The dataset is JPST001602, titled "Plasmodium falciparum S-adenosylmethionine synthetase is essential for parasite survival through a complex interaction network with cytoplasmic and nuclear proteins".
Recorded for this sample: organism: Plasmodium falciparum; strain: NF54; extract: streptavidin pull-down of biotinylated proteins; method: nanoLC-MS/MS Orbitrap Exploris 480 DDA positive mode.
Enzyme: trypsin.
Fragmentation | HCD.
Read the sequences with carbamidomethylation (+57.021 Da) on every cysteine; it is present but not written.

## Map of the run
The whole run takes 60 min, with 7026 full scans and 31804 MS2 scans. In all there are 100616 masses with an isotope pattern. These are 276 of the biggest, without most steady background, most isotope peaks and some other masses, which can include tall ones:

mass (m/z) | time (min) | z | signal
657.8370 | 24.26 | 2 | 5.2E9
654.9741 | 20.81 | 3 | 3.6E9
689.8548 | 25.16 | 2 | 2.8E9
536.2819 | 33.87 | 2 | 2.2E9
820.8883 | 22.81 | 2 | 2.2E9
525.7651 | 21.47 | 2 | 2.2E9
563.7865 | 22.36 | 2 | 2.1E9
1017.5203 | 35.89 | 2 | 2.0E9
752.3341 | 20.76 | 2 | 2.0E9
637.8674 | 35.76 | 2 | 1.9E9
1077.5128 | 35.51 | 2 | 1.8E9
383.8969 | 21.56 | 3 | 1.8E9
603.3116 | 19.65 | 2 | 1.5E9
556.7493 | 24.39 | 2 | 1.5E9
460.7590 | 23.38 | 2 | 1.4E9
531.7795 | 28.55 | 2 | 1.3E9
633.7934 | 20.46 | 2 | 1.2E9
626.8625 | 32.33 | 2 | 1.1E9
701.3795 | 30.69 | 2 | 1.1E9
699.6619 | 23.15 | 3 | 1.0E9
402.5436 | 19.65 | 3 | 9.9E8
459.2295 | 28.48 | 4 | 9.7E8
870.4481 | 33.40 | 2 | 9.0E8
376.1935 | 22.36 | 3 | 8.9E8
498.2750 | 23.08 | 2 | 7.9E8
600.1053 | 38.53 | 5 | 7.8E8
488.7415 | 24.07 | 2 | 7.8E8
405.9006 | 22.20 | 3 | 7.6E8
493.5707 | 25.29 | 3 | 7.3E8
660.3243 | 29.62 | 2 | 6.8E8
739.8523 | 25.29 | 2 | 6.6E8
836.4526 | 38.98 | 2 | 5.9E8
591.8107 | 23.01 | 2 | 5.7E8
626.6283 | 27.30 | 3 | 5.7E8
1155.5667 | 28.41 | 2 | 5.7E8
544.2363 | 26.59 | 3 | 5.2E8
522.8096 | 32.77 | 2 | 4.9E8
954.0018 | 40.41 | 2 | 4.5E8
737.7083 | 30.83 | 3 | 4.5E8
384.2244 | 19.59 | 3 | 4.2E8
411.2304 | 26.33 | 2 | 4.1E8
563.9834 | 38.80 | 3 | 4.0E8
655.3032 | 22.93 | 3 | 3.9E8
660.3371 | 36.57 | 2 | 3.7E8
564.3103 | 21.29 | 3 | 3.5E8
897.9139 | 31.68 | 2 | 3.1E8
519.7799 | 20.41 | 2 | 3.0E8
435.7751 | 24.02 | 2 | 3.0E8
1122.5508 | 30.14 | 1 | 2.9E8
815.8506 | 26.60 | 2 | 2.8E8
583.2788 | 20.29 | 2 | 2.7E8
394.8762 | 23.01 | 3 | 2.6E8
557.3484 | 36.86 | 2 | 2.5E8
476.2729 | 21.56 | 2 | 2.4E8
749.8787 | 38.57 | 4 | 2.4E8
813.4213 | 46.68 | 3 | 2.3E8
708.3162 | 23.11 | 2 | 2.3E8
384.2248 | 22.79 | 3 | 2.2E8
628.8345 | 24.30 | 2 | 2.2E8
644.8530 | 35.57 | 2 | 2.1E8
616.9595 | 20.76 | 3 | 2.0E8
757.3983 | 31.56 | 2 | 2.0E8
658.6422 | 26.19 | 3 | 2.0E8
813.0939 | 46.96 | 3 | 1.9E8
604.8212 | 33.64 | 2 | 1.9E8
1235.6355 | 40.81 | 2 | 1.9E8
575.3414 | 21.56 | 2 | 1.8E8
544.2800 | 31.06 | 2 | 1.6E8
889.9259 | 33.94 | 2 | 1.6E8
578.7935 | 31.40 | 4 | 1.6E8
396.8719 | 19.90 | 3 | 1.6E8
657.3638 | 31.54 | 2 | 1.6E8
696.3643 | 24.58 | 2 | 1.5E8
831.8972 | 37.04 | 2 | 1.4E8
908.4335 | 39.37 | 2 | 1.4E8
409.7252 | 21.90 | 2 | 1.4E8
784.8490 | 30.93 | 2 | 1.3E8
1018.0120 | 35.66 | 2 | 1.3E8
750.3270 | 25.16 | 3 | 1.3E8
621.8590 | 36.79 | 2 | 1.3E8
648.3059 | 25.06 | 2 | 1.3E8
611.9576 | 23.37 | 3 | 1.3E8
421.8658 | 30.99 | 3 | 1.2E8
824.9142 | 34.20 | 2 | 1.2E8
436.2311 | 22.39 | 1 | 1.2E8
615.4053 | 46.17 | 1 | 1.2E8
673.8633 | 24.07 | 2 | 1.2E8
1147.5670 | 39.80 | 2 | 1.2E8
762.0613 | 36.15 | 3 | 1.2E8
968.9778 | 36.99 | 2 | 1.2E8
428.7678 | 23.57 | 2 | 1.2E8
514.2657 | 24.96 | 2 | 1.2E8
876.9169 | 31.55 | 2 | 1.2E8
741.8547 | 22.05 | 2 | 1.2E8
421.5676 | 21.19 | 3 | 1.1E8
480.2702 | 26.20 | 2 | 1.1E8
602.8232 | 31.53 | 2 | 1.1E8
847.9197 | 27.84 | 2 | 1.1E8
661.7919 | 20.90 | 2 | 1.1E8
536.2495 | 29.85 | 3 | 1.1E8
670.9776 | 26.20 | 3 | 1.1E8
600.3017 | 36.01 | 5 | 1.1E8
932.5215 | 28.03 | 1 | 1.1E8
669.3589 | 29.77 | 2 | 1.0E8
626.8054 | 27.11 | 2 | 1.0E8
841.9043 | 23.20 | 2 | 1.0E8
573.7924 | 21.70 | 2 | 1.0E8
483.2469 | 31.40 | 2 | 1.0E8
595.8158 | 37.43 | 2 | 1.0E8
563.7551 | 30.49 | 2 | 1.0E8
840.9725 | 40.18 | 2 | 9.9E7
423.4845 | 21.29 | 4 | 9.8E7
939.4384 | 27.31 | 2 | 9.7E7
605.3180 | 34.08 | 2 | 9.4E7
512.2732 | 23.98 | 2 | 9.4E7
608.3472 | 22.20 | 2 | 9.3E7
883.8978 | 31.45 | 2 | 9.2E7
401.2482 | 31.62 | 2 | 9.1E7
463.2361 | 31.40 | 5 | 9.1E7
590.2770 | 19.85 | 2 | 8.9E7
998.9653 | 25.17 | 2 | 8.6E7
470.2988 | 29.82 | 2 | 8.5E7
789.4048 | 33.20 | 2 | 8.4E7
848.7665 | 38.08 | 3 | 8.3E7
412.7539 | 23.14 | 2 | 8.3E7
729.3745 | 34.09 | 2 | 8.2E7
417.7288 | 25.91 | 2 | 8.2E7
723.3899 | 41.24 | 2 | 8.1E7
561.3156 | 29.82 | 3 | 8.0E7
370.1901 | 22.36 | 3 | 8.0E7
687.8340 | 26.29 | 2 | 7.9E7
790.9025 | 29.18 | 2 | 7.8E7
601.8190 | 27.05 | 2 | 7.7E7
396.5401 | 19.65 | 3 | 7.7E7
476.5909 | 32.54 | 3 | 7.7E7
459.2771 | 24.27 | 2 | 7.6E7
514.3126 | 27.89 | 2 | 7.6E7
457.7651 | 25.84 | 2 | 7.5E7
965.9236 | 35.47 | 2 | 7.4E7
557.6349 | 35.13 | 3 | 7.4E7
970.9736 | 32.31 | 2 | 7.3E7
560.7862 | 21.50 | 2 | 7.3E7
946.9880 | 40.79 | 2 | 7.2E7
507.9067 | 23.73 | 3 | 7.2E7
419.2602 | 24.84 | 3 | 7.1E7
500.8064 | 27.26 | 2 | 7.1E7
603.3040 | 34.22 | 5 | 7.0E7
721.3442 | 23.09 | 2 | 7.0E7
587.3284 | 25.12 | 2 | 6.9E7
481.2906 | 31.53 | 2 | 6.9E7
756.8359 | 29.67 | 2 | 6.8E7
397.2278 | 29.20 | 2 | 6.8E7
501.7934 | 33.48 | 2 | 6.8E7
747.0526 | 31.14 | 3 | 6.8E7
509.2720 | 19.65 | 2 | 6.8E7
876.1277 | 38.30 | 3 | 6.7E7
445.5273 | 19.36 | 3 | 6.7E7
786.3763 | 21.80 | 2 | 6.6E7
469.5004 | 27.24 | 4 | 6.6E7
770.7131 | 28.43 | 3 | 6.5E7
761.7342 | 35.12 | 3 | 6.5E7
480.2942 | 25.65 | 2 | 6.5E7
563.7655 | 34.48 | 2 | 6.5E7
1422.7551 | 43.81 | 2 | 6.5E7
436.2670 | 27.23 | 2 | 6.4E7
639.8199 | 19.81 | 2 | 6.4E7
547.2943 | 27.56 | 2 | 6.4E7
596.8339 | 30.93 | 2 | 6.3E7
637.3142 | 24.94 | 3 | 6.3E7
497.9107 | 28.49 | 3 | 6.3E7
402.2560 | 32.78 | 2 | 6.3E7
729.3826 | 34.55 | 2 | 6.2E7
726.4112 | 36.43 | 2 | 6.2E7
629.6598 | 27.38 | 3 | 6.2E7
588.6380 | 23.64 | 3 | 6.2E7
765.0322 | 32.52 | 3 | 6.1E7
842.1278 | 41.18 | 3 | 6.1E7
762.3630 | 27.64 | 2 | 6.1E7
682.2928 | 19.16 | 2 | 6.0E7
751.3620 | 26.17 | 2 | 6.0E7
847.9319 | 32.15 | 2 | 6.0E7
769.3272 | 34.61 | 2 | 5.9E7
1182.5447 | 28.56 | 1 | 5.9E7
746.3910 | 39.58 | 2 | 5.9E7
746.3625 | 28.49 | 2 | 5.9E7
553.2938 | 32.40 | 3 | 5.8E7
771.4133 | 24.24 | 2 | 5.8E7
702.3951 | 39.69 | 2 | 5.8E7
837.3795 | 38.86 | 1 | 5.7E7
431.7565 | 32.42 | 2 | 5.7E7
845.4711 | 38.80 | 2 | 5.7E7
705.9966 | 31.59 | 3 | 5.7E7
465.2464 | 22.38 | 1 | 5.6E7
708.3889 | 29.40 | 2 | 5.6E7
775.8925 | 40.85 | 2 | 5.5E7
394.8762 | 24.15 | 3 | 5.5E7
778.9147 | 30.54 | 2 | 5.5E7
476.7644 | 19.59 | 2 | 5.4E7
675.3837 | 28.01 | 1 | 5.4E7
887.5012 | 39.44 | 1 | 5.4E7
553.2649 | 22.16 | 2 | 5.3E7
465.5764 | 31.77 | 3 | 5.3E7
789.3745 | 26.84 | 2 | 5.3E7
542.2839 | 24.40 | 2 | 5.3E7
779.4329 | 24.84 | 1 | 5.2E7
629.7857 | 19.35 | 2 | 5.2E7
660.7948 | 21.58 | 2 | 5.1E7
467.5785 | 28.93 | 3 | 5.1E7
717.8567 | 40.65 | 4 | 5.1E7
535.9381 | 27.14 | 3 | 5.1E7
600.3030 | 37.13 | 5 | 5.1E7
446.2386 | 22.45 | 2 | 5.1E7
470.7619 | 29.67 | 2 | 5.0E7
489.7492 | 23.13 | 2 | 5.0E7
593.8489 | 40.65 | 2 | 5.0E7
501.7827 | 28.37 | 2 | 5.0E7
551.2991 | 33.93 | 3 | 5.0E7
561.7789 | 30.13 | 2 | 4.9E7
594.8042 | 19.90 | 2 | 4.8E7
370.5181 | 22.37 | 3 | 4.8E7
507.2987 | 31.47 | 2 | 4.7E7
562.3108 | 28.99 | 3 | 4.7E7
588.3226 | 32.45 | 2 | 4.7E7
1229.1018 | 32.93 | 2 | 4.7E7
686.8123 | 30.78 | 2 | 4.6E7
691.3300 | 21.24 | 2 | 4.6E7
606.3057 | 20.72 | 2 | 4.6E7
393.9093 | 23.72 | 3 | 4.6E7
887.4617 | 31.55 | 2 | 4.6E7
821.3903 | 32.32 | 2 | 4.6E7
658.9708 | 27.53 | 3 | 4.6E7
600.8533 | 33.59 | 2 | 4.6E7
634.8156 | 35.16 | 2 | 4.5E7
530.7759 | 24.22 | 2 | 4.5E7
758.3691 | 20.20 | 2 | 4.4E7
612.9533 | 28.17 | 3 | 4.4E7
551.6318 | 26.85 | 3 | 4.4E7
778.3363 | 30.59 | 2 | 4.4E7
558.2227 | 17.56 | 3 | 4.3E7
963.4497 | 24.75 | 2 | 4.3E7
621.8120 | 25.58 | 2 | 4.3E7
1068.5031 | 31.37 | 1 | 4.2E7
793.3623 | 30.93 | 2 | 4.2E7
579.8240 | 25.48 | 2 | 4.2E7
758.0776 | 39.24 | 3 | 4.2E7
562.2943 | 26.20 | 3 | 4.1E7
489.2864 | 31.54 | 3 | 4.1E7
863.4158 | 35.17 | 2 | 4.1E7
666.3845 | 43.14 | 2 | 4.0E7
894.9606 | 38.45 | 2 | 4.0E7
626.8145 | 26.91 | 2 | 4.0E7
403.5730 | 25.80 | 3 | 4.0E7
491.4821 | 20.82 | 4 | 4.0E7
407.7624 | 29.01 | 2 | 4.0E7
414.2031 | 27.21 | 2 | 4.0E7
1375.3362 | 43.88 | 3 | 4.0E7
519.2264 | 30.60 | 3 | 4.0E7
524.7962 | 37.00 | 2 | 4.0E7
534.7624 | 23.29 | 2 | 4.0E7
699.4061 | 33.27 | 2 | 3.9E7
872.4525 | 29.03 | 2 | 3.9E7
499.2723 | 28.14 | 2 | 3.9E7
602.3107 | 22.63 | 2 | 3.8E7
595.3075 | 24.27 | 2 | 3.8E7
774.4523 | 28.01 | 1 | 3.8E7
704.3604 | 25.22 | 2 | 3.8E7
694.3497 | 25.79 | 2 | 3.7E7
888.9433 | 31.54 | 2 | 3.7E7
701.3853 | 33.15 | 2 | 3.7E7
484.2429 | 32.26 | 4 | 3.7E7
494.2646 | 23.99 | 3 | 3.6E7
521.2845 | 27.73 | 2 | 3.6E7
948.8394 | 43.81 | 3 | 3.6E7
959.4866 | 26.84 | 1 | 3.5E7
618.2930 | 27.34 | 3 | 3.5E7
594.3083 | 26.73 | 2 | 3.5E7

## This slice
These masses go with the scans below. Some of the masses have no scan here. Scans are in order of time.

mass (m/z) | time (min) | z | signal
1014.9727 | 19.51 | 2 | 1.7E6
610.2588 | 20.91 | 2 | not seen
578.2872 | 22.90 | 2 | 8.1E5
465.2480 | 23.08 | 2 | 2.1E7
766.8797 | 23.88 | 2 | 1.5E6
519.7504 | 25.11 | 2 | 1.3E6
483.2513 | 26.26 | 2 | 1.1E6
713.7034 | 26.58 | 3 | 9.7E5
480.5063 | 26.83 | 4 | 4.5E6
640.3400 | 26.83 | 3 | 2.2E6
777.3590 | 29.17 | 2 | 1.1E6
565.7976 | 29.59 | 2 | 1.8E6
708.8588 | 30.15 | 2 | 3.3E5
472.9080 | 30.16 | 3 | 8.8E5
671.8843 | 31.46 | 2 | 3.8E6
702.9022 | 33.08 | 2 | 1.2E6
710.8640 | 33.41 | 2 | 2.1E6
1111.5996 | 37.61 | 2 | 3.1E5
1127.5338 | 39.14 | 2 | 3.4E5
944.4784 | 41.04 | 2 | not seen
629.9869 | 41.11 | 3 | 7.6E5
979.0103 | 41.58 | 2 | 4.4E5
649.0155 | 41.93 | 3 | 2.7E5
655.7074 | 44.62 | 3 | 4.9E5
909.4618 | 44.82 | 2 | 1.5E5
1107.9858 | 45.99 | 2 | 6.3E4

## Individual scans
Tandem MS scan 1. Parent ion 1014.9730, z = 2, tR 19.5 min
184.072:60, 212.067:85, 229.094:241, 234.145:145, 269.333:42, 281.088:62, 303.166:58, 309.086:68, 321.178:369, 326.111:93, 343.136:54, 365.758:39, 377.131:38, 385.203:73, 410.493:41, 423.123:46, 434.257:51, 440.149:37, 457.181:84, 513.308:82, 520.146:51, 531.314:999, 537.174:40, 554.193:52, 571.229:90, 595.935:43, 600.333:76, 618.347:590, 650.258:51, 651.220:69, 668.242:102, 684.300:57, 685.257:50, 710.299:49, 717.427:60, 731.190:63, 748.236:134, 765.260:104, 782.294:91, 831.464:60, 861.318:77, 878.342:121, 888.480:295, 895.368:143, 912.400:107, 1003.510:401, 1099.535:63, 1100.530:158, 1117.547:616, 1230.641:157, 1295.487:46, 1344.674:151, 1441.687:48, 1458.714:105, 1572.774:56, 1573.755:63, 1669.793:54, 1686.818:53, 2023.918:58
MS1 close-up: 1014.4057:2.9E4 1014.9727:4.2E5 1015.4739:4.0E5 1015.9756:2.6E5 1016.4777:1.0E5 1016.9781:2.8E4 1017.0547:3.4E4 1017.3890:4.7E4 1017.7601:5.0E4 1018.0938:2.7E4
Identified fragments: 212.067 -> b2-NH3, 229.094 -> b2, 234.145 -> y2, 303.166 -> y3-H2O, 321.178 -> y3, 326.111 -> b3-NH3, 343.136 -> b3, 434.257 -> y4, 440.149 -> b4-NH3, 457.181 -> b4, 513.308 -> y5-H2O, 531.314 -> y5, 554.193 -> b5-NH3, 571.229 -> b5, 600.333 -> y6-H2O, 618.347 -> y6, 668.242 -> b6-NH3, 685.257 -> b6, 717.427 -> y7, 782.294 -> b7-NH3, 831.464 -> y8, 888.480 -> y9, 895.368 -> b8-NH3, 912.400 -> b8, 1003.510 -> y10, 1099.535 -> y11-H2O, 1100.530 -> y11-NH3, 1117.547 -> y11, 1230.641 -> y12, 1295.487 -> b12-NH3, 1344.674 -> y13, 1441.687 -> y14-NH3, 1458.714 -> y14, 1572.774 -> y15, 1669.793 -> y16-NH3, 1686.818 -> y16
Candidate peptides: {"NNNNNNNINN[Deamidated]GNVSPLSSK": "98%"}

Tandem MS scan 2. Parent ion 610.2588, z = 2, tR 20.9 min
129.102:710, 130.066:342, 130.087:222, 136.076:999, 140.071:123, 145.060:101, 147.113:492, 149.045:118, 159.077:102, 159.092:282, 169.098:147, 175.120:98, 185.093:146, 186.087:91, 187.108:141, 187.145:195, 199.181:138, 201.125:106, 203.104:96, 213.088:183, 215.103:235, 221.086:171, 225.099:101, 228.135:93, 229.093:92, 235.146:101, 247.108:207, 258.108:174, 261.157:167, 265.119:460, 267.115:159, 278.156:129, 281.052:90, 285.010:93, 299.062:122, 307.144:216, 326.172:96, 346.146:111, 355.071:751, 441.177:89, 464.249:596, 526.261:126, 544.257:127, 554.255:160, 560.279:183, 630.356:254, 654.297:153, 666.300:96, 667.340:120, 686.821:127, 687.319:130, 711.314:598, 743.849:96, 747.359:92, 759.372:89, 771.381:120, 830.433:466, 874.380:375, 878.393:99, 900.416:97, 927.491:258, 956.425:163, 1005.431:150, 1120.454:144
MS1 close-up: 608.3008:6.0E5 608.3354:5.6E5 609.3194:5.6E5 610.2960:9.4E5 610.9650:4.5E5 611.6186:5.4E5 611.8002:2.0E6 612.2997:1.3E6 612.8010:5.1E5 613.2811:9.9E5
Identified fragments: 129.102 -> y1-H2O, 130.087 -> y1-NH3, 136.076 -> imm. Y, 147.113 -> y1, 187.108 -> a2, 215.103 -> b2, 307.144 -> y2, 346.146 -> b3, 654.297 -> y5, 711.314 -> y6, 874.380 -> y7, 1005.431 -> y8, 1120.454 -> y9
Candidate peptides: {"VDMYGPSYCK": "99%"}

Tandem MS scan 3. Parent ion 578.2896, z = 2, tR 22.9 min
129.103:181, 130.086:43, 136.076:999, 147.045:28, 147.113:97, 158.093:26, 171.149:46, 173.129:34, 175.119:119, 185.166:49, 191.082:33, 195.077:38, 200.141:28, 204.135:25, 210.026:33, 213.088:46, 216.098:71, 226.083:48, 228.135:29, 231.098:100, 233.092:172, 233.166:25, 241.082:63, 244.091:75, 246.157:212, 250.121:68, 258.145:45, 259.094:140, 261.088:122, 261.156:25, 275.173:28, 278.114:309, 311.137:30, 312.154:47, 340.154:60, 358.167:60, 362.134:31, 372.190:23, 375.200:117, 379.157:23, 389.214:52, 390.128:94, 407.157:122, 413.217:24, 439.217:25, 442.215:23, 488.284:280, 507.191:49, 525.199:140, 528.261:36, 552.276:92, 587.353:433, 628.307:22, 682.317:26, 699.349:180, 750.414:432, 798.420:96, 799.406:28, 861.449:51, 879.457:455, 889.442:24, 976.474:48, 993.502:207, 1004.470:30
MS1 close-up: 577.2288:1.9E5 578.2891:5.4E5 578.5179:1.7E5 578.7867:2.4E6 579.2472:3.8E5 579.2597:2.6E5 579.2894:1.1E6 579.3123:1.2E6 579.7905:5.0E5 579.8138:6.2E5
Identified fragments: 129.103 -> y1-H2O, 130.086 -> y1-NH3, 136.076 -> imm. Y, 147.113 -> y1, 231.098 -> a2, 241.082 -> b2-H2O, 258.145 -> y2-NH3, 259.094 -> b2, 275.173 -> y2, 340.154 -> b3-H2O, 358.167 -> b3, 372.190 -> y3-NH3, 389.214 -> y3, 439.217 -> b4-H2O, 552.276 -> y4, 682.317 -> y5-NH3, 699.349 -> y5, 798.420 -> y6
Candidate peptides: {"EEVVFYNQK": "99%"}

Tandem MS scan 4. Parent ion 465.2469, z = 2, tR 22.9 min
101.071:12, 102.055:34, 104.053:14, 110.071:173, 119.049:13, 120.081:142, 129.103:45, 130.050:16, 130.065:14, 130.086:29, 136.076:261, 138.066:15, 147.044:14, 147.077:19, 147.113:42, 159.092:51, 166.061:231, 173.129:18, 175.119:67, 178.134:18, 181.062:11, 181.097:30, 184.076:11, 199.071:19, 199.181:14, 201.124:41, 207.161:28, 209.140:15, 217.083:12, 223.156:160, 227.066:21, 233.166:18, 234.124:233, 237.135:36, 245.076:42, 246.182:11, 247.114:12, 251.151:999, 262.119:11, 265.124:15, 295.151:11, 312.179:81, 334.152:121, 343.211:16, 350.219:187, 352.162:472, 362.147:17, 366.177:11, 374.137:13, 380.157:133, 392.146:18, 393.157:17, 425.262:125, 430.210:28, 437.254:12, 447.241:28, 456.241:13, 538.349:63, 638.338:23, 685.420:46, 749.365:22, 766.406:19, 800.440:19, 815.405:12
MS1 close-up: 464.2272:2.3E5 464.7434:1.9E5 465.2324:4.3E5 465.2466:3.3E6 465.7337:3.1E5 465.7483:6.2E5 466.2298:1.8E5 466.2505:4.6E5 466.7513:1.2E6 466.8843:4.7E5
Identified fragments: 102.055 -> a1, 110.071 -> imm. H, 120.081 -> imm. F, 175.119 -> y1, 217.083 -> a2, 227.066 -> b2-H2O, 245.076 -> b2, 295.151 -> y2-NH3, 312.179 -> y2, 343.211 -> y5^2, 374.137 -> b3-H2O, 392.146 -> b3, 425.262 -> y3, 456.241 -> parent-H2O^2, 538.349 -> y4, 685.420 -> y5, 800.440 -> y6
Candidate peptides: {"EDFLIHR": "99%"}

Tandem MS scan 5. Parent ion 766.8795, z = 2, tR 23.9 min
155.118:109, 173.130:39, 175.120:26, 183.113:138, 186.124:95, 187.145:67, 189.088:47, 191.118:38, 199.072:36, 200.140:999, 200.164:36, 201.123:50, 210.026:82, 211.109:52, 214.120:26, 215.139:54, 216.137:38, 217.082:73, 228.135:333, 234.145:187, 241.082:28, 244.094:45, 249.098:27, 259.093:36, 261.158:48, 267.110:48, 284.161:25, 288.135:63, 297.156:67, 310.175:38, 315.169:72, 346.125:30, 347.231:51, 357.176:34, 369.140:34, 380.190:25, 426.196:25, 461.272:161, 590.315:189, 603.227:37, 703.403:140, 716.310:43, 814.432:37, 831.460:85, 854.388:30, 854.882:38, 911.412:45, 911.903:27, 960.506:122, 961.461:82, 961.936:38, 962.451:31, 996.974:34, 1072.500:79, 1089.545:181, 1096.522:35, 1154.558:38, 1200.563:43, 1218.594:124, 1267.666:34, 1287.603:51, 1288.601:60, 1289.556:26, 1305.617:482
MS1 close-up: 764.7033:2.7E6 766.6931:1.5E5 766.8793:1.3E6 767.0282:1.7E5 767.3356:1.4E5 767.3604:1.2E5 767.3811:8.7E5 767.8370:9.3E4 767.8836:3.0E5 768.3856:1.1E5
Identified fragments: 173.130 -> int(LS-CO), 183.113 -> int(LS-H2O), 189.088 -> int(SE-CO), 199.072 -> int(SE-H2O), 200.140 -> a2, 201.123 -> int(LS), 211.109 -> b2-NH3, 216.137 -> y2-H2O, 217.082 -> int(SE), 228.135 -> b2, 234.145 -> y2, 241.082 -> int(EE-H2O), 244.094 -> int(EN), 259.093 -> int(EE), 297.156 -> b3-H2O, 315.169 -> b3, 346.125 -> int(SEE), 347.231 -> y3, 357.176 -> int(IEN), 426.196 -> b4-H2O, 461.272 -> y4, 590.315 -> y5, 703.403 -> y6, 814.432 -> y7-NH3, 831.460 -> y7, 960.506 -> y8, 1072.500 -> b9, 1089.545 -> y9, 1200.563 -> y10-H2O, 1218.594 -> y10, 1287.603 -> y11-H2O, 1288.601 -> y11-NH3, 1305.617 -> y11
Candidate peptides: {"NLSEEEQIENISK": "99%"}

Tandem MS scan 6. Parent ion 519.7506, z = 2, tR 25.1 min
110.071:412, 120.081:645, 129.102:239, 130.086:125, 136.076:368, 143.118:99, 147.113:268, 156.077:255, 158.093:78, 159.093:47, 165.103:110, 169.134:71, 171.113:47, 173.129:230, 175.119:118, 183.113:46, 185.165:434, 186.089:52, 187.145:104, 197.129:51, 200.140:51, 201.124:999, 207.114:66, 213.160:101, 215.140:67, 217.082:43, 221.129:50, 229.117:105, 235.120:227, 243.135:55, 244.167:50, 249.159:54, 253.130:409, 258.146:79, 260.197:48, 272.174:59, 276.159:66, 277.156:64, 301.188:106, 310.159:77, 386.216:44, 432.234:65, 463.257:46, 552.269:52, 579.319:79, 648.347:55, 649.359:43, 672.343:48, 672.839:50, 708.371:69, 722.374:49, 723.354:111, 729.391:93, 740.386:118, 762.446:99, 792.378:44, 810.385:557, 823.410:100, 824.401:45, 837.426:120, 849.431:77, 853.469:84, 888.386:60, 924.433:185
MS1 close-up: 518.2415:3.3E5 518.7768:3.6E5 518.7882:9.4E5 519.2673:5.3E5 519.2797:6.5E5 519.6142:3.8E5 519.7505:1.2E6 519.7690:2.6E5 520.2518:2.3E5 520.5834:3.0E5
Identified fragments: 120.081 -> imm. F, 129.102 -> y1-H2O, 130.086 -> y1-NH3, 147.113 -> y1, 201.124 -> a2, 229.117 -> b2, 244.167 -> y2, 258.146 -> int(ISG), 301.188 -> y3, 432.234 -> y4, 723.354 -> y7, 792.378 -> y8-H2O, 810.385 -> y8
Candidate peptides: {"DISGSFMGPK": "99%"}

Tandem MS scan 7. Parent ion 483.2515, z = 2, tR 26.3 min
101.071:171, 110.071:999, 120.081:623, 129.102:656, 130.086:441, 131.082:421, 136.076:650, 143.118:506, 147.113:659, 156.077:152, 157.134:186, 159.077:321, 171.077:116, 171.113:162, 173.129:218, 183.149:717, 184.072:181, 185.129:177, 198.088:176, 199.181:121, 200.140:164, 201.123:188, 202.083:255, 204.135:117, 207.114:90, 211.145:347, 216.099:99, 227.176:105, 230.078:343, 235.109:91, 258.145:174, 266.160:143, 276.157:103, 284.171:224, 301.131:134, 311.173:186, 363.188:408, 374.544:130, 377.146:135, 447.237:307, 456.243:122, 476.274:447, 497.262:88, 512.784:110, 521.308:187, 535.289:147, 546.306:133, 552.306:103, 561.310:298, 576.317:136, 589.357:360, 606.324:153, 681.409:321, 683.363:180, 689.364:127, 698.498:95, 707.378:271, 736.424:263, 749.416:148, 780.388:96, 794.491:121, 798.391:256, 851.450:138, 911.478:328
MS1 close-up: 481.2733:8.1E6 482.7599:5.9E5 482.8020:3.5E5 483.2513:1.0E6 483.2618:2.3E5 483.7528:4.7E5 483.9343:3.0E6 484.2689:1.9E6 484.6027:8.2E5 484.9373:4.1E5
Identified fragments: 120.081 -> imm. F, 129.102 -> y1-H2O, 130.086 -> y1-NH3, 147.113 -> y1, 202.083 -> a2, 230.078 -> b2, 258.145 -> y2-H2O, 276.157 -> y2, 363.188 -> y3, 377.146 -> b3, 476.274 -> y4, 589.357 -> y5, 736.424 -> y6, 851.450 -> y7
Candidate peptides: {"NDFLLSEK": "99%"}
Probably mixed in: QSLPIIDHVYHK, 3+, precursor 483.93. Ions: 216.099 -> b2, 284.171 -> y2, 447.237 -> y3, 546.306 -> y4, 683.363 -> y5, 798.391 -> y6, 911.478 -> y7

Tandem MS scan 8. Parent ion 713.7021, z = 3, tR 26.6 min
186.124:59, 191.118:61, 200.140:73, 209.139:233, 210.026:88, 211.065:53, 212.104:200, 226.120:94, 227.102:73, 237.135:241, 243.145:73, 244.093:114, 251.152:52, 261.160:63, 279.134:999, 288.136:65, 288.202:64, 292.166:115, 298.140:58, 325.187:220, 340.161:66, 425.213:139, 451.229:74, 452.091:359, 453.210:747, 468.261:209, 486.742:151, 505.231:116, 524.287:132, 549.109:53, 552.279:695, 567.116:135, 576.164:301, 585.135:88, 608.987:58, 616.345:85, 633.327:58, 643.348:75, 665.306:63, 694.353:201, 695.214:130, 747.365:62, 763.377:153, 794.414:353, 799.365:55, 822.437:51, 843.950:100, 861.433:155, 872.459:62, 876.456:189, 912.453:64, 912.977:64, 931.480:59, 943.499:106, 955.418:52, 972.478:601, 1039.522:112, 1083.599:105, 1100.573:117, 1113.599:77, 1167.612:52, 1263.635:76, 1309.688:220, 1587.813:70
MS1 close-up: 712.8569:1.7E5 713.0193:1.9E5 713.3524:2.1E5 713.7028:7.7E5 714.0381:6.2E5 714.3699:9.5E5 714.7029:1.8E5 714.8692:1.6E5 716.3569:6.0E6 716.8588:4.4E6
Identified fragments: no assignments
Candidate peptides: no confident match

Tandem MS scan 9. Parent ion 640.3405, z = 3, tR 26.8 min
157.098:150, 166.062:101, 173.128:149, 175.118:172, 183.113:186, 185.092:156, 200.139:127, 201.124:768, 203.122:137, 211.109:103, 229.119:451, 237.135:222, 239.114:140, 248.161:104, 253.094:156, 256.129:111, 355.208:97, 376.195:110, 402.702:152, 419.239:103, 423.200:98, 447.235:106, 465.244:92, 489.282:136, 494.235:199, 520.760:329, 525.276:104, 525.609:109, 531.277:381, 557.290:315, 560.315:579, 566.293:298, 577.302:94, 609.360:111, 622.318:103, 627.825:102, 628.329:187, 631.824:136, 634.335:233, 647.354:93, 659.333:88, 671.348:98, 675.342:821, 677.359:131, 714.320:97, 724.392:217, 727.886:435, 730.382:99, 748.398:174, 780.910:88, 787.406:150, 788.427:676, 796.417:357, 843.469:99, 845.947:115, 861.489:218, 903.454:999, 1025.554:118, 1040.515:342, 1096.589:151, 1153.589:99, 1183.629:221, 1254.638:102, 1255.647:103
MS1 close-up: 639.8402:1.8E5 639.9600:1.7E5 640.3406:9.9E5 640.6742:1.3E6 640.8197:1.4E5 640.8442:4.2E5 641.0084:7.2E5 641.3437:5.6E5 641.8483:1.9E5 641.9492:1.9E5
Identified fragments: 175.118 -> y1, 201.124 -> a2, 211.109 -> b2-H2O, 229.119 -> b2, 237.135 -> int(VH), 239.114 -> int(HT), 253.094 -> int(HD), 376.195 -> y3, 447.235 -> b4-H2O, 465.244 -> b4, 489.282 -> y4, 520.760 -> y9^2, 531.277 -> y14^3, 557.290 -> b10-H2O^2, 560.315 -> y5, 566.293 -> b5, 577.302 -> y10^2, 627.825 -> y11^2, 634.335 -> parent-H2O^3, 647.354 -> b6-H2O, 671.348 -> b12-H2O^2, 675.342 -> y6, 677.359 -> y12^2, 727.886 -> y13^2, 748.398 -> b7-H2O, 787.406 -> y14-H2O^2, 788.427 -> y7, 796.417 -> y14^2, 845.947 -> y15^2, 861.489 -> b8-H2O, 903.454 -> y8, 1040.515 -> y9, 1153.589 -> y10, 1254.638 -> y11, 1255.647 -> y11 isotope
Candidate peptides: {"EVVHTVTLHDIDAINSR": "99%"}

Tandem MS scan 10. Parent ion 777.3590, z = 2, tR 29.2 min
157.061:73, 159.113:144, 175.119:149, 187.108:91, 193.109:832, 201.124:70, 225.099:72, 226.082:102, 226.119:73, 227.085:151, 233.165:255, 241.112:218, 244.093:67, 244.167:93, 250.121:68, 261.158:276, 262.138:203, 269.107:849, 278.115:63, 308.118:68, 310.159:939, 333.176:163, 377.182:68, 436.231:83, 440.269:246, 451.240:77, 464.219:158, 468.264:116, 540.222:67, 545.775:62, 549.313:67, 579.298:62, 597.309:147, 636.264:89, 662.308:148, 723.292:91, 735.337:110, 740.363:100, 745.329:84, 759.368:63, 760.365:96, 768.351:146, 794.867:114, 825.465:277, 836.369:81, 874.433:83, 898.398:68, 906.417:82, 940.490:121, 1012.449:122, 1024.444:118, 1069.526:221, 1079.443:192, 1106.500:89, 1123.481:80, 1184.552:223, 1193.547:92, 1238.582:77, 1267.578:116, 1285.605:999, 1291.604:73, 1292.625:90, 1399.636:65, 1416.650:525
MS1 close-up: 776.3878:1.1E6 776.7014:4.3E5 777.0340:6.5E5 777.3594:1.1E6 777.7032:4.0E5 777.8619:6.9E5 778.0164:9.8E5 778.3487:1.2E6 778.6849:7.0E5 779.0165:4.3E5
Identified fragments: 175.119 -> y1, 241.112 -> a2, 269.107 -> b2, 436.231 -> y3, 549.313 -> y4, 768.351 -> parent-H2O^2, 825.465 -> y6, 940.490 -> y7, 1069.526 -> y8, 1184.552 -> y9, 1285.605 -> y10, 1416.650 -> y11
Candidate peptides: {"HMTDEDYILFNR": "99%"}
Probably mixed in: NNNEHNINEIQNYVEDMNK, 3+, precursor 778.02. Ions: 261.158 -> y2, 636.264 -> y5, 735.337 -> y6, 836.369 -> b7, 898.398 -> y7

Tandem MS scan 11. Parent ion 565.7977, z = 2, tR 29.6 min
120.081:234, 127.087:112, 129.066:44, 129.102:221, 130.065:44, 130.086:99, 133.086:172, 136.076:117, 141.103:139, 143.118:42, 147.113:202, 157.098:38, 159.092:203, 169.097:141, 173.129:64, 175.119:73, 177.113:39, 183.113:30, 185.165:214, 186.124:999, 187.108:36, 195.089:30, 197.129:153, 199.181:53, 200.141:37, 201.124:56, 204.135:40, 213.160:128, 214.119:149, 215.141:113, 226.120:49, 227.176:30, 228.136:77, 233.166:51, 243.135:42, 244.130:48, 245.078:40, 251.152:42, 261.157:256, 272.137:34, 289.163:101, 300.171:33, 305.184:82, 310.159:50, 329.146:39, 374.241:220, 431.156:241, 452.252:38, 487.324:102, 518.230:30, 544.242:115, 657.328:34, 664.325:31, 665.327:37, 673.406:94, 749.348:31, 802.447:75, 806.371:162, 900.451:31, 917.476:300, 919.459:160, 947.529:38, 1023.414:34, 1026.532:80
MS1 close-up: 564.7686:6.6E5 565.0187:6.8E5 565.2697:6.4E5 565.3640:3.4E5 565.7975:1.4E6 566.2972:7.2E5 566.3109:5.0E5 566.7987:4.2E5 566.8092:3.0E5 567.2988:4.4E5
Identified fragments: 129.102 -> y1-H2O, 130.086 -> y1-NH3, 147.113 -> y1, 159.092 -> imm. W, 186.124 -> a2, 199.181 -> int(IL-CO), 200.141 -> int(LN-CO), 214.119 -> b2, 227.176 -> int(IL), 228.136 -> int(LN), 244.130 -> y2-NH3, 245.078 -> int(DE), 261.157 -> y2, 300.171 -> int(WI), 329.146 -> b3, 374.241 -> y3, 431.156 -> int(DEW), 487.324 -> y4, 544.242 -> int(DEWI), 673.406 -> y5, 802.447 -> y6, 900.451 -> y7-NH3, 917.476 -> y7
Candidate peptides: {"NVDEWILNK": "99%"}

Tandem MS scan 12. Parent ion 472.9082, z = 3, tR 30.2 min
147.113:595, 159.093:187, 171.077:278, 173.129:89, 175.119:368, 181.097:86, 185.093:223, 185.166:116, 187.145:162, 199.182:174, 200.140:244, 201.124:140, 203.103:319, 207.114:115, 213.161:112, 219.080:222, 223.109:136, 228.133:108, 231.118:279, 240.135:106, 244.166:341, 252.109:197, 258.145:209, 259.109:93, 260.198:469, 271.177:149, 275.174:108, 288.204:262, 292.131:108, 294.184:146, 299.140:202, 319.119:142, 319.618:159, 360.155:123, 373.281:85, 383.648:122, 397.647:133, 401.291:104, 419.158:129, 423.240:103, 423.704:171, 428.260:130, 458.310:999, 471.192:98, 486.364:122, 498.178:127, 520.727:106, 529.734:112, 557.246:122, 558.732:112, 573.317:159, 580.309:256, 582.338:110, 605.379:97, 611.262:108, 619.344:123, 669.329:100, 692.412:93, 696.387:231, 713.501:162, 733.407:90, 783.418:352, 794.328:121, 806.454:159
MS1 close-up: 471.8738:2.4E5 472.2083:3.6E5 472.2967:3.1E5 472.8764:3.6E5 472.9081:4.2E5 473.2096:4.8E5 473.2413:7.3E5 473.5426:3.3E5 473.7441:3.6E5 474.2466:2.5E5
Identified fragments: 175.119 -> y1, 219.080 -> a2, 271.177 -> y2-NH3, 288.204 -> y2, 292.131 -> int(SFG), 401.291 -> y3, 458.310 -> y4, 498.178 -> b4, 605.379 -> y5, 611.262 -> b5, 692.412 -> y6, 794.328 -> b7-H2O, 806.454 -> y7
Candidate peptides: {"DMNHINSFGIIR": "99%"}

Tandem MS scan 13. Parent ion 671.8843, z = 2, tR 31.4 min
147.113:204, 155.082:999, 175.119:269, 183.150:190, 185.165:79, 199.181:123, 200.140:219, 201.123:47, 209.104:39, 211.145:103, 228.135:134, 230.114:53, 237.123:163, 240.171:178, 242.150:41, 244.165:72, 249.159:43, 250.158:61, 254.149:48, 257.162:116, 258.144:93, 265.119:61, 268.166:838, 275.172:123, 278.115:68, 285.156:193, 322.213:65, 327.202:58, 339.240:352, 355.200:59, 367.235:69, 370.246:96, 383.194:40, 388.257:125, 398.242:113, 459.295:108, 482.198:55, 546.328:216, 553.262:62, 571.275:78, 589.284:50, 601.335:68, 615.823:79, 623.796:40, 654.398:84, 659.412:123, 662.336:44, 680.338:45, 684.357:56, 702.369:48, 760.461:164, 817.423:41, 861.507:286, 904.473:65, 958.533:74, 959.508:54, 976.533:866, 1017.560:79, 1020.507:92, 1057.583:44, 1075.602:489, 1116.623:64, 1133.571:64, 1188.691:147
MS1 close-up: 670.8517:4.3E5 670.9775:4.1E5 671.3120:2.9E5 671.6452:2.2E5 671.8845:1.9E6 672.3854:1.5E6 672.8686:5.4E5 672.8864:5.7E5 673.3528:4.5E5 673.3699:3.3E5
Identified fragments: 147.113 -> y1, 155.082 -> b2, 183.150 -> int(PL-CO), 201.123 -> int(LS), 211.145 -> int(PL), 240.171 -> a3, 242.150 -> int(LQ), 250.158 -> b3-H2O, 257.162 -> y2-H2O, 258.144 -> y2-NH3, 268.166 -> b3, 275.172 -> y2, 339.240 -> a4, 367.235 -> b4, 370.246 -> y3-H2O, 388.257 -> y3, 459.295 -> y4, 546.328 -> y5, 659.412 -> y6, 684.357 -> b7, 760.461 -> y7, 861.507 -> y8, 959.508 -> y9-NH3, 976.533 -> y9, 1057.583 -> y10-H2O, 1075.602 -> y10, 1188.691 -> y11
Candidate peptides: {"GPLVDTTLSALQK": "99%"}
Probably mixed in: NIVLSTLNNDIK, 2+, precursor 672.38. Ions: 228.135 -> b2, 327.202 -> b3, 904.473 -> y8, 1017.560 -> y9, 1116.623 -> y10

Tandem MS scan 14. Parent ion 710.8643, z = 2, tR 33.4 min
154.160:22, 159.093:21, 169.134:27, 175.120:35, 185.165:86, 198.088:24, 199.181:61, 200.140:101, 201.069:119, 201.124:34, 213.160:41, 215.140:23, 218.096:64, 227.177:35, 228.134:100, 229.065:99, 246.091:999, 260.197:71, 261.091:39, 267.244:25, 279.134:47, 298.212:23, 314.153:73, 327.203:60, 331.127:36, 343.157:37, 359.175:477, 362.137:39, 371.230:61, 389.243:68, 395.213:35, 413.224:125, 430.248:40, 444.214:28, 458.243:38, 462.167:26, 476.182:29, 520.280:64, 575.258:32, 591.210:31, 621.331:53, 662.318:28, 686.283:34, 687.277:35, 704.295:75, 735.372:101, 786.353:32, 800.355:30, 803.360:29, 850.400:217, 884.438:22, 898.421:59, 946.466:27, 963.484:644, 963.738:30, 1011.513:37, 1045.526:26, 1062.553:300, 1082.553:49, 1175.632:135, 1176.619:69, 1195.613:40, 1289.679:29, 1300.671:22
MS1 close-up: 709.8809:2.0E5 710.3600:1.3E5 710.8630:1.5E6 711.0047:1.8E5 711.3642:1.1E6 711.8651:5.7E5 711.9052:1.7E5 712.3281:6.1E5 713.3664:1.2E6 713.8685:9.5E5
Identified fragments: 185.165 -> int(LV-CO), 200.140 -> int(NL-CO), 213.160 -> int(LV), 218.096 -> a2, 228.134 -> int(NL), 229.065 -> b2-NH3, 246.091 -> b2, 260.197 -> y2, 261.091 -> int(ME), 327.203 -> int(NLV), 331.127 -> int(DNT), 359.175 -> b3, 362.137 -> int(TME), 371.230 -> y3-H2O, 389.243 -> y3, 430.248 -> a4, 458.243 -> b4, 462.167 -> int(DNTM), 476.182 -> int(NTME), 520.280 -> y4, 621.331 -> y5, 735.372 -> y6, 850.400 -> y7, 963.484 -> y8, 1045.526 -> y9-NH3, 1062.553 -> y9, 1175.632 -> y10, 1289.679 -> y11
Candidate peptides: {"MNLVLDNTMEIK": "99%"}

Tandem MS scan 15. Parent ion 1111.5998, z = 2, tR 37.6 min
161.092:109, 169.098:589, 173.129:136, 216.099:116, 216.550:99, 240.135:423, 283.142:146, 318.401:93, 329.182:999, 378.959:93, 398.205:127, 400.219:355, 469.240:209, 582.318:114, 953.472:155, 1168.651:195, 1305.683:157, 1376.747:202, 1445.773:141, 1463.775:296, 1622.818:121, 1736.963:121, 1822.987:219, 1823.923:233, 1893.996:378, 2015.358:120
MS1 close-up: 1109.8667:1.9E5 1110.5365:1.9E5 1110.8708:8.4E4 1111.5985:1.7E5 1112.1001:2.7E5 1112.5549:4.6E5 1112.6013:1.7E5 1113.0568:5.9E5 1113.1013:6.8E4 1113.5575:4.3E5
Identified fragments: 161.092 -> y2, 169.098 -> int(AP), 173.129 -> a2, 216.099 -> int(NT), 240.135 -> int(APA), 329.182 -> y4, 398.205 -> b4-H2O, 400.219 -> y5, 469.240 -> b5-H2O, 582.318 -> b6-H2O, 1168.651 -> b11, 1376.747 -> b13, 1445.773 -> b14-H2O, 1463.775 -> b14, 1822.987 -> b17, 1893.996 -> b18
Candidate peptides: {"TVNTALEIVNLHASPYVAPAAA": "90%"}

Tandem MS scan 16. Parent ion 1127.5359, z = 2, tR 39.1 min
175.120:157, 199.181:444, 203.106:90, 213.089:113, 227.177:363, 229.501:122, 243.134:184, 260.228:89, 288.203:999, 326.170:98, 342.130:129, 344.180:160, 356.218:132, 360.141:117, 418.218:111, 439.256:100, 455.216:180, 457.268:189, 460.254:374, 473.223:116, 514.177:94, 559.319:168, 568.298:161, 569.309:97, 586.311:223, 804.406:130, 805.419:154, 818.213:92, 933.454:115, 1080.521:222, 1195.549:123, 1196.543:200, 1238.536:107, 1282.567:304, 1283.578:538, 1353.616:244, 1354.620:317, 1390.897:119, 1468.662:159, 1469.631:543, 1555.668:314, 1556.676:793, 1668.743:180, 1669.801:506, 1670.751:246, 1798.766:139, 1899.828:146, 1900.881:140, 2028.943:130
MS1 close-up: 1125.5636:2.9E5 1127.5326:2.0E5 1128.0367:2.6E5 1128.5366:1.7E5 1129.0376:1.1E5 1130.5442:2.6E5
Identified fragments: 175.120 -> y1, 199.181 -> a2, 227.177 -> b2, 243.134 -> int(IE), 288.203 -> y2, 326.170 -> int(IET-H2O), 342.130 -> int(ETE-H2O), 344.180 -> int(IET), 356.218 -> b3, 360.141 -> int(ETE), 439.256 -> b4-H2O, 457.268 -> b4, 460.254 -> y4, 473.223 -> int(IETE), 559.319 -> y5, 568.298 -> b5-H2O, 586.311 -> b5, 804.406 -> y7, 933.454 -> y8, 1080.521 -> y9, 1195.549 -> y10, 1282.567 -> y11, 1353.616 -> y12, 1354.620 -> y12 isotope, 1468.662 -> y13, 1555.668 -> y14, 1668.743 -> y15
Candidate peptides: {"IIETELSDASDFENMVGDLR": "99%"}

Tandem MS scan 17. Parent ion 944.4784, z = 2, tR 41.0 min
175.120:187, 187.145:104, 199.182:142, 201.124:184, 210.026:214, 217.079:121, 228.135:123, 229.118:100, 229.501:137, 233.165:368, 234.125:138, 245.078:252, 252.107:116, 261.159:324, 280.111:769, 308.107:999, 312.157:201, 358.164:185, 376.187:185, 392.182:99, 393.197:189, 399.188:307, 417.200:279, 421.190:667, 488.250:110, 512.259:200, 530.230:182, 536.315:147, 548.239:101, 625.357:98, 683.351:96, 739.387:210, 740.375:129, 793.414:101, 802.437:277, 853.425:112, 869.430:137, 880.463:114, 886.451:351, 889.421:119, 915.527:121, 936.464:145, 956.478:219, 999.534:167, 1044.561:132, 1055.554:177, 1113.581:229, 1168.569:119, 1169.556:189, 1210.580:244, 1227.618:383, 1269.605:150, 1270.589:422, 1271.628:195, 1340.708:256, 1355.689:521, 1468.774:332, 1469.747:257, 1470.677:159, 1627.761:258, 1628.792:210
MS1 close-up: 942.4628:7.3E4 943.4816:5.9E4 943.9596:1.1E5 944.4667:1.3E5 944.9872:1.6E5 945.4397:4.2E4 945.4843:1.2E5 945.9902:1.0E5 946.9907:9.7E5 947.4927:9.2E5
Identified fragments: 217.079 -> b2, 261.159 -> y2, 312.157 -> b3-H2O, 399.188 -> b4-H2O, 417.200 -> b4, 512.259 -> y4, 530.230 -> b5-H2O, 548.239 -> b5, 739.387 -> y6, 869.430 -> y7-NH3, 886.451 -> y7, 889.421 -> b8, 999.534 -> y8, 1113.581 -> y9, 1210.580 -> y10-NH3, 1227.618 -> y10, 1340.708 -> y11, 1627.761 -> b14
Candidate peptides: {"DTLSMLNNIFNINHNK": "99%"}

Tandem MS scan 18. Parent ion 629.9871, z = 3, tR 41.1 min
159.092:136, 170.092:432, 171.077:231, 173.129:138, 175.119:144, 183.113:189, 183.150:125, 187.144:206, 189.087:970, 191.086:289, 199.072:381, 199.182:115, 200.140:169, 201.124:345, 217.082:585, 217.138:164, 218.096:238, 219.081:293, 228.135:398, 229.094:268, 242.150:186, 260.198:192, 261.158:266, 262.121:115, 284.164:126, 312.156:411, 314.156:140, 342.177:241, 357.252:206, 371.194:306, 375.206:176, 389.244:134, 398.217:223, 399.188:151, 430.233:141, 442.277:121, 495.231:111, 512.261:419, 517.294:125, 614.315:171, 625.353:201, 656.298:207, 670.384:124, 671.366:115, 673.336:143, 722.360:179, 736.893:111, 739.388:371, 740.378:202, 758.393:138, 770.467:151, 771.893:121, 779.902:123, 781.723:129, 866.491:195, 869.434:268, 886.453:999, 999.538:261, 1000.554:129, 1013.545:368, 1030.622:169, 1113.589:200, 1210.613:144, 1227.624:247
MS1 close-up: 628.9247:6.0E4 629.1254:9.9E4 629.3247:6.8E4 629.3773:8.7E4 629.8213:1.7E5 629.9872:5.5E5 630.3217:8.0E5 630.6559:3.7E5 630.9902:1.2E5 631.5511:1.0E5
Same neutral mass as scan 17, at another charge and at about the same time. Shared peaks include scan 17's b2, y2, y4, y6, y7, y8, y9 and y10.
Identified fragments: 173.129 -> int(LS-CO), 183.113 -> int(LS-H2O), 189.087 -> a2, 191.086 -> int(SM-CO), 199.072 -> b2-H2O, 200.140 -> int(LN-CO), 201.124 -> int(LS), 217.082 -> b2, 219.081 -> int(SM), 228.135 -> int(LN), 229.094 -> int(NN), 261.158 -> y2, 262.121 -> int(FN), 312.156 -> b3-H2O, 342.177 -> int(LNN), 375.206 -> int(NIF), 398.217 -> y3, 399.188 -> b4-H2O, 495.231 -> y4-NH3, 512.261 -> y4, 614.315 -> y10^2, 625.353 -> y5, 722.360 -> y6-NH3, 739.388 -> y6, 779.902 -> y13^2, 869.434 -> y7-NH3, 886.453 -> y7, 999.538 -> y8, 1113.589 -> y9, 1210.613 -> y10-NH3, 1227.624 -> y10
Candidate peptides: {"DTLSMLNNIFNINHNK": "99%"}

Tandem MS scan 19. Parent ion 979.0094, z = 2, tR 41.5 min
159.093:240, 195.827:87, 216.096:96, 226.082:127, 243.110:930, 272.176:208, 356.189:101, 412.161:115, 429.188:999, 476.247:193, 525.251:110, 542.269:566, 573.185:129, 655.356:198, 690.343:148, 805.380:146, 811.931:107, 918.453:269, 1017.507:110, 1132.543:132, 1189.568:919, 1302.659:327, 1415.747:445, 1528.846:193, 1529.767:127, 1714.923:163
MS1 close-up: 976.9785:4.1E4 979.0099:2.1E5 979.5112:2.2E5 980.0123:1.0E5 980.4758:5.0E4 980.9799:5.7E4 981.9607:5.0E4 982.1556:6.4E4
Identified fragments: 159.093 -> imm. W, 216.096 -> int(NT), 226.082 -> b2-NH3, 243.110 -> b2, 412.161 -> b3-NH3, 429.188 -> b3, 476.247 -> y4, 525.251 -> b4-NH3, 542.269 -> b4, 655.356 -> b5, 690.343 -> y6, 805.380 -> y7, 918.453 -> y8, 1017.507 -> y9, 1132.543 -> y10, 1189.568 -> y11, 1302.659 -> y12, 1415.747 -> y13, 1528.846 -> y14, 1714.923 -> y15
Candidate peptides: {"NQWILIGDVIDDVNTNK": "99%"}

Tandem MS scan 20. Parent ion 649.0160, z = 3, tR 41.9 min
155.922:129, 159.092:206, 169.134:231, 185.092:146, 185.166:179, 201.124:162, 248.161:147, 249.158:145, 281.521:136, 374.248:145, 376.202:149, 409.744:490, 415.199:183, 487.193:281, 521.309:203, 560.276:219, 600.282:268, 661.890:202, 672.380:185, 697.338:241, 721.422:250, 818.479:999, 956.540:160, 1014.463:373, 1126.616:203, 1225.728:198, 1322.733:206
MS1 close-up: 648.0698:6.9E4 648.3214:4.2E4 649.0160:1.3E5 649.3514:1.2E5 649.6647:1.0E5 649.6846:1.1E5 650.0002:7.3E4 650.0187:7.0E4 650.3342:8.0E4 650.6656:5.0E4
Identified fragments: 185.092 -> int(PS), 201.124 -> int(SL), 409.744 -> y7^2, 415.199 -> int(PPYG), 487.193 -> b4, 521.309 -> y4, 600.282 -> b5, 697.338 -> b6, 721.422 -> y6, 818.479 -> y7, 1014.463 -> b9
Candidate peptides: {"SFHDLPPYGIPSLFNIK": "90%"}

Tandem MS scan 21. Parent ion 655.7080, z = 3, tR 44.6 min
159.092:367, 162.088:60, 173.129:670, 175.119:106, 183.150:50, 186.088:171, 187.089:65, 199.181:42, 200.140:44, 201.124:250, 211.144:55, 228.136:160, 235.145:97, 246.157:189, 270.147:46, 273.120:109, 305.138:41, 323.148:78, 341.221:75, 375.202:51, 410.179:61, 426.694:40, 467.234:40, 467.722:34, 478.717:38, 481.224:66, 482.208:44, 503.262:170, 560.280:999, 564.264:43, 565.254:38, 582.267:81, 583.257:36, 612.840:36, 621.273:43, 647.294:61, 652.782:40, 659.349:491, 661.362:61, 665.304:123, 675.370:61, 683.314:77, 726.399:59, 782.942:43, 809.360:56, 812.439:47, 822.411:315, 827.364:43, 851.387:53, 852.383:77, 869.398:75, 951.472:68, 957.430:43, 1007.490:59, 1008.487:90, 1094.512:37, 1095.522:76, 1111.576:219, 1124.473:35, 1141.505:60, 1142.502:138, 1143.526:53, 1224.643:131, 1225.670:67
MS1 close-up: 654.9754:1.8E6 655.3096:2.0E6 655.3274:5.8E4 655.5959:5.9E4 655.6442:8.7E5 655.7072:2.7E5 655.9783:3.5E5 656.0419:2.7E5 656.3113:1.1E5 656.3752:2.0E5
Identified fragments: 173.129 -> a2, 201.124 -> b2, 270.147 -> b3-H2O, 341.221 -> int(ILN), 612.840 -> y11^2, 675.370 -> y6, 726.399 -> y13^2, 782.942 -> y14^2, 812.439 -> y7, 1111.576 -> y10
Candidate peptides: {"TVSILNLLGELHEAQSLK": "90%"}

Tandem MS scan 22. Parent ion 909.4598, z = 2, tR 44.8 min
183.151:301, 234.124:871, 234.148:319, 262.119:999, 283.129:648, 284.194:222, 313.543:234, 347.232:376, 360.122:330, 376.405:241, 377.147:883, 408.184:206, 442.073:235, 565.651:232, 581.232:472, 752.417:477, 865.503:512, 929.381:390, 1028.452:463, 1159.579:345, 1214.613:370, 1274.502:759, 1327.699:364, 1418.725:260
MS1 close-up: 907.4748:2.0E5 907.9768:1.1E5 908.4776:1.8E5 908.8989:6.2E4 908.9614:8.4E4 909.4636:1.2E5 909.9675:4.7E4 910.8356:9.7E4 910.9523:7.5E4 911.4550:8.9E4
Identified fragments: 234.124 -> a2, 234.148 -> y2, 262.119 -> b2, 347.232 -> y3, 360.122 -> b3-NH3, 377.147 -> b3, 752.417 -> y6, 865.503 -> y7, 1327.699 -> y11
Candidate peptides: {"NFDLNNSFLYEIISK with an M+1 precursor": "98%"}

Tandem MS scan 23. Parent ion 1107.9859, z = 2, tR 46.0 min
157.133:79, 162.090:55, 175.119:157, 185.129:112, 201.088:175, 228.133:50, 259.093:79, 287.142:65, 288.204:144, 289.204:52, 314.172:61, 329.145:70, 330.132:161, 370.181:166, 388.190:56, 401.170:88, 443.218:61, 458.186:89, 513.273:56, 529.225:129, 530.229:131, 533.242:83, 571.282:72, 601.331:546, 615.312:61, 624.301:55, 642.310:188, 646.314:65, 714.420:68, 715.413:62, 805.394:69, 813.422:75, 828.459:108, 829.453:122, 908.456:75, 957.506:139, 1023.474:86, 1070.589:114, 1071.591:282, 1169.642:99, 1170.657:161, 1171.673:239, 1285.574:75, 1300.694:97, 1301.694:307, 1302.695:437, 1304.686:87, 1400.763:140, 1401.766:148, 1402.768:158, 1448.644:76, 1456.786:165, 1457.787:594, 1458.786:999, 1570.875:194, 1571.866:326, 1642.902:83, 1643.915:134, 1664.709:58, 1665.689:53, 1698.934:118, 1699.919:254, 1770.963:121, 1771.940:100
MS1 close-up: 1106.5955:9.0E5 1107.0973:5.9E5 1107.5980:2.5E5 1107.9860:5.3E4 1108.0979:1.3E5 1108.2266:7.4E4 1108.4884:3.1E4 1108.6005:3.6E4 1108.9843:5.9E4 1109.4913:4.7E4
Identified fragments: 175.119 -> y1, 287.142 -> b2, 370.181 -> b3-H2O, 388.190 -> b3, 533.242 -> b4-H2O, 646.314 -> y5, 908.456 -> y7, 1023.474 -> y8, 1285.574 -> y10, 1448.644 -> y11, 1664.709 -> y13
Candidate peptides: {"[Acetyl]-MITYSEYFDDYVEDLNR": "90%"}

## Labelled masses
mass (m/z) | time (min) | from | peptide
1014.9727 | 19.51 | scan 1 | NNNNNNNINN[Deamidated]GNVSPLSSK
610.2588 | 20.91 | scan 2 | VDMYGPSYCK
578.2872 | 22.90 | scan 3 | EEVVFYNQK
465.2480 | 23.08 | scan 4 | EDFLIHR
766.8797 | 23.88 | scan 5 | NLSEEEQIENISK
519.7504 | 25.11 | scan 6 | DISGSFMGPK
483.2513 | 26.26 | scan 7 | NDFLLSEK
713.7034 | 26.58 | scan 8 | unlabelled
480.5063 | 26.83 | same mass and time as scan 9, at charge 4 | EVVHTVTLHDIDAINSR
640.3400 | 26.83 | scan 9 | EVVHTVTLHDIDAINSR
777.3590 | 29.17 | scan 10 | HMTDEDYILFNR
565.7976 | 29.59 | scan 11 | NVDEWILNK
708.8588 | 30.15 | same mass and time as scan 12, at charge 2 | DMNHINSFGIIR
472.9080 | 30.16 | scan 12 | DMNHINSFGIIR
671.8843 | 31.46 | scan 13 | GPLVDTTLSALQK
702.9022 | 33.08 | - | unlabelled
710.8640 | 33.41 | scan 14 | MNLVLDNTMEIK
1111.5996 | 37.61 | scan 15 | TVNTALEIVNLHASPYVAPAAA
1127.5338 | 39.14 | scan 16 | IIETELSDASDFENMVGDLR
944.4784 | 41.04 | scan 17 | DTLSMLNNIFNINHNK
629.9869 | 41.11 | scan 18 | DTLSMLNNIFNINHNK
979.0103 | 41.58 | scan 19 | NQWILIGDVIDDVNTNK
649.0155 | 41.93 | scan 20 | SFHDLPPYGIPSLFNIK
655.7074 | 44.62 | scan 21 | TVSILNLLGELHEAQSLK
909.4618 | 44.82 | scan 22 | NFDLNNSFLYEIISK with an M+1 precursor
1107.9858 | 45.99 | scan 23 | [Acetyl]-MITYSEYFDDYVEDLNR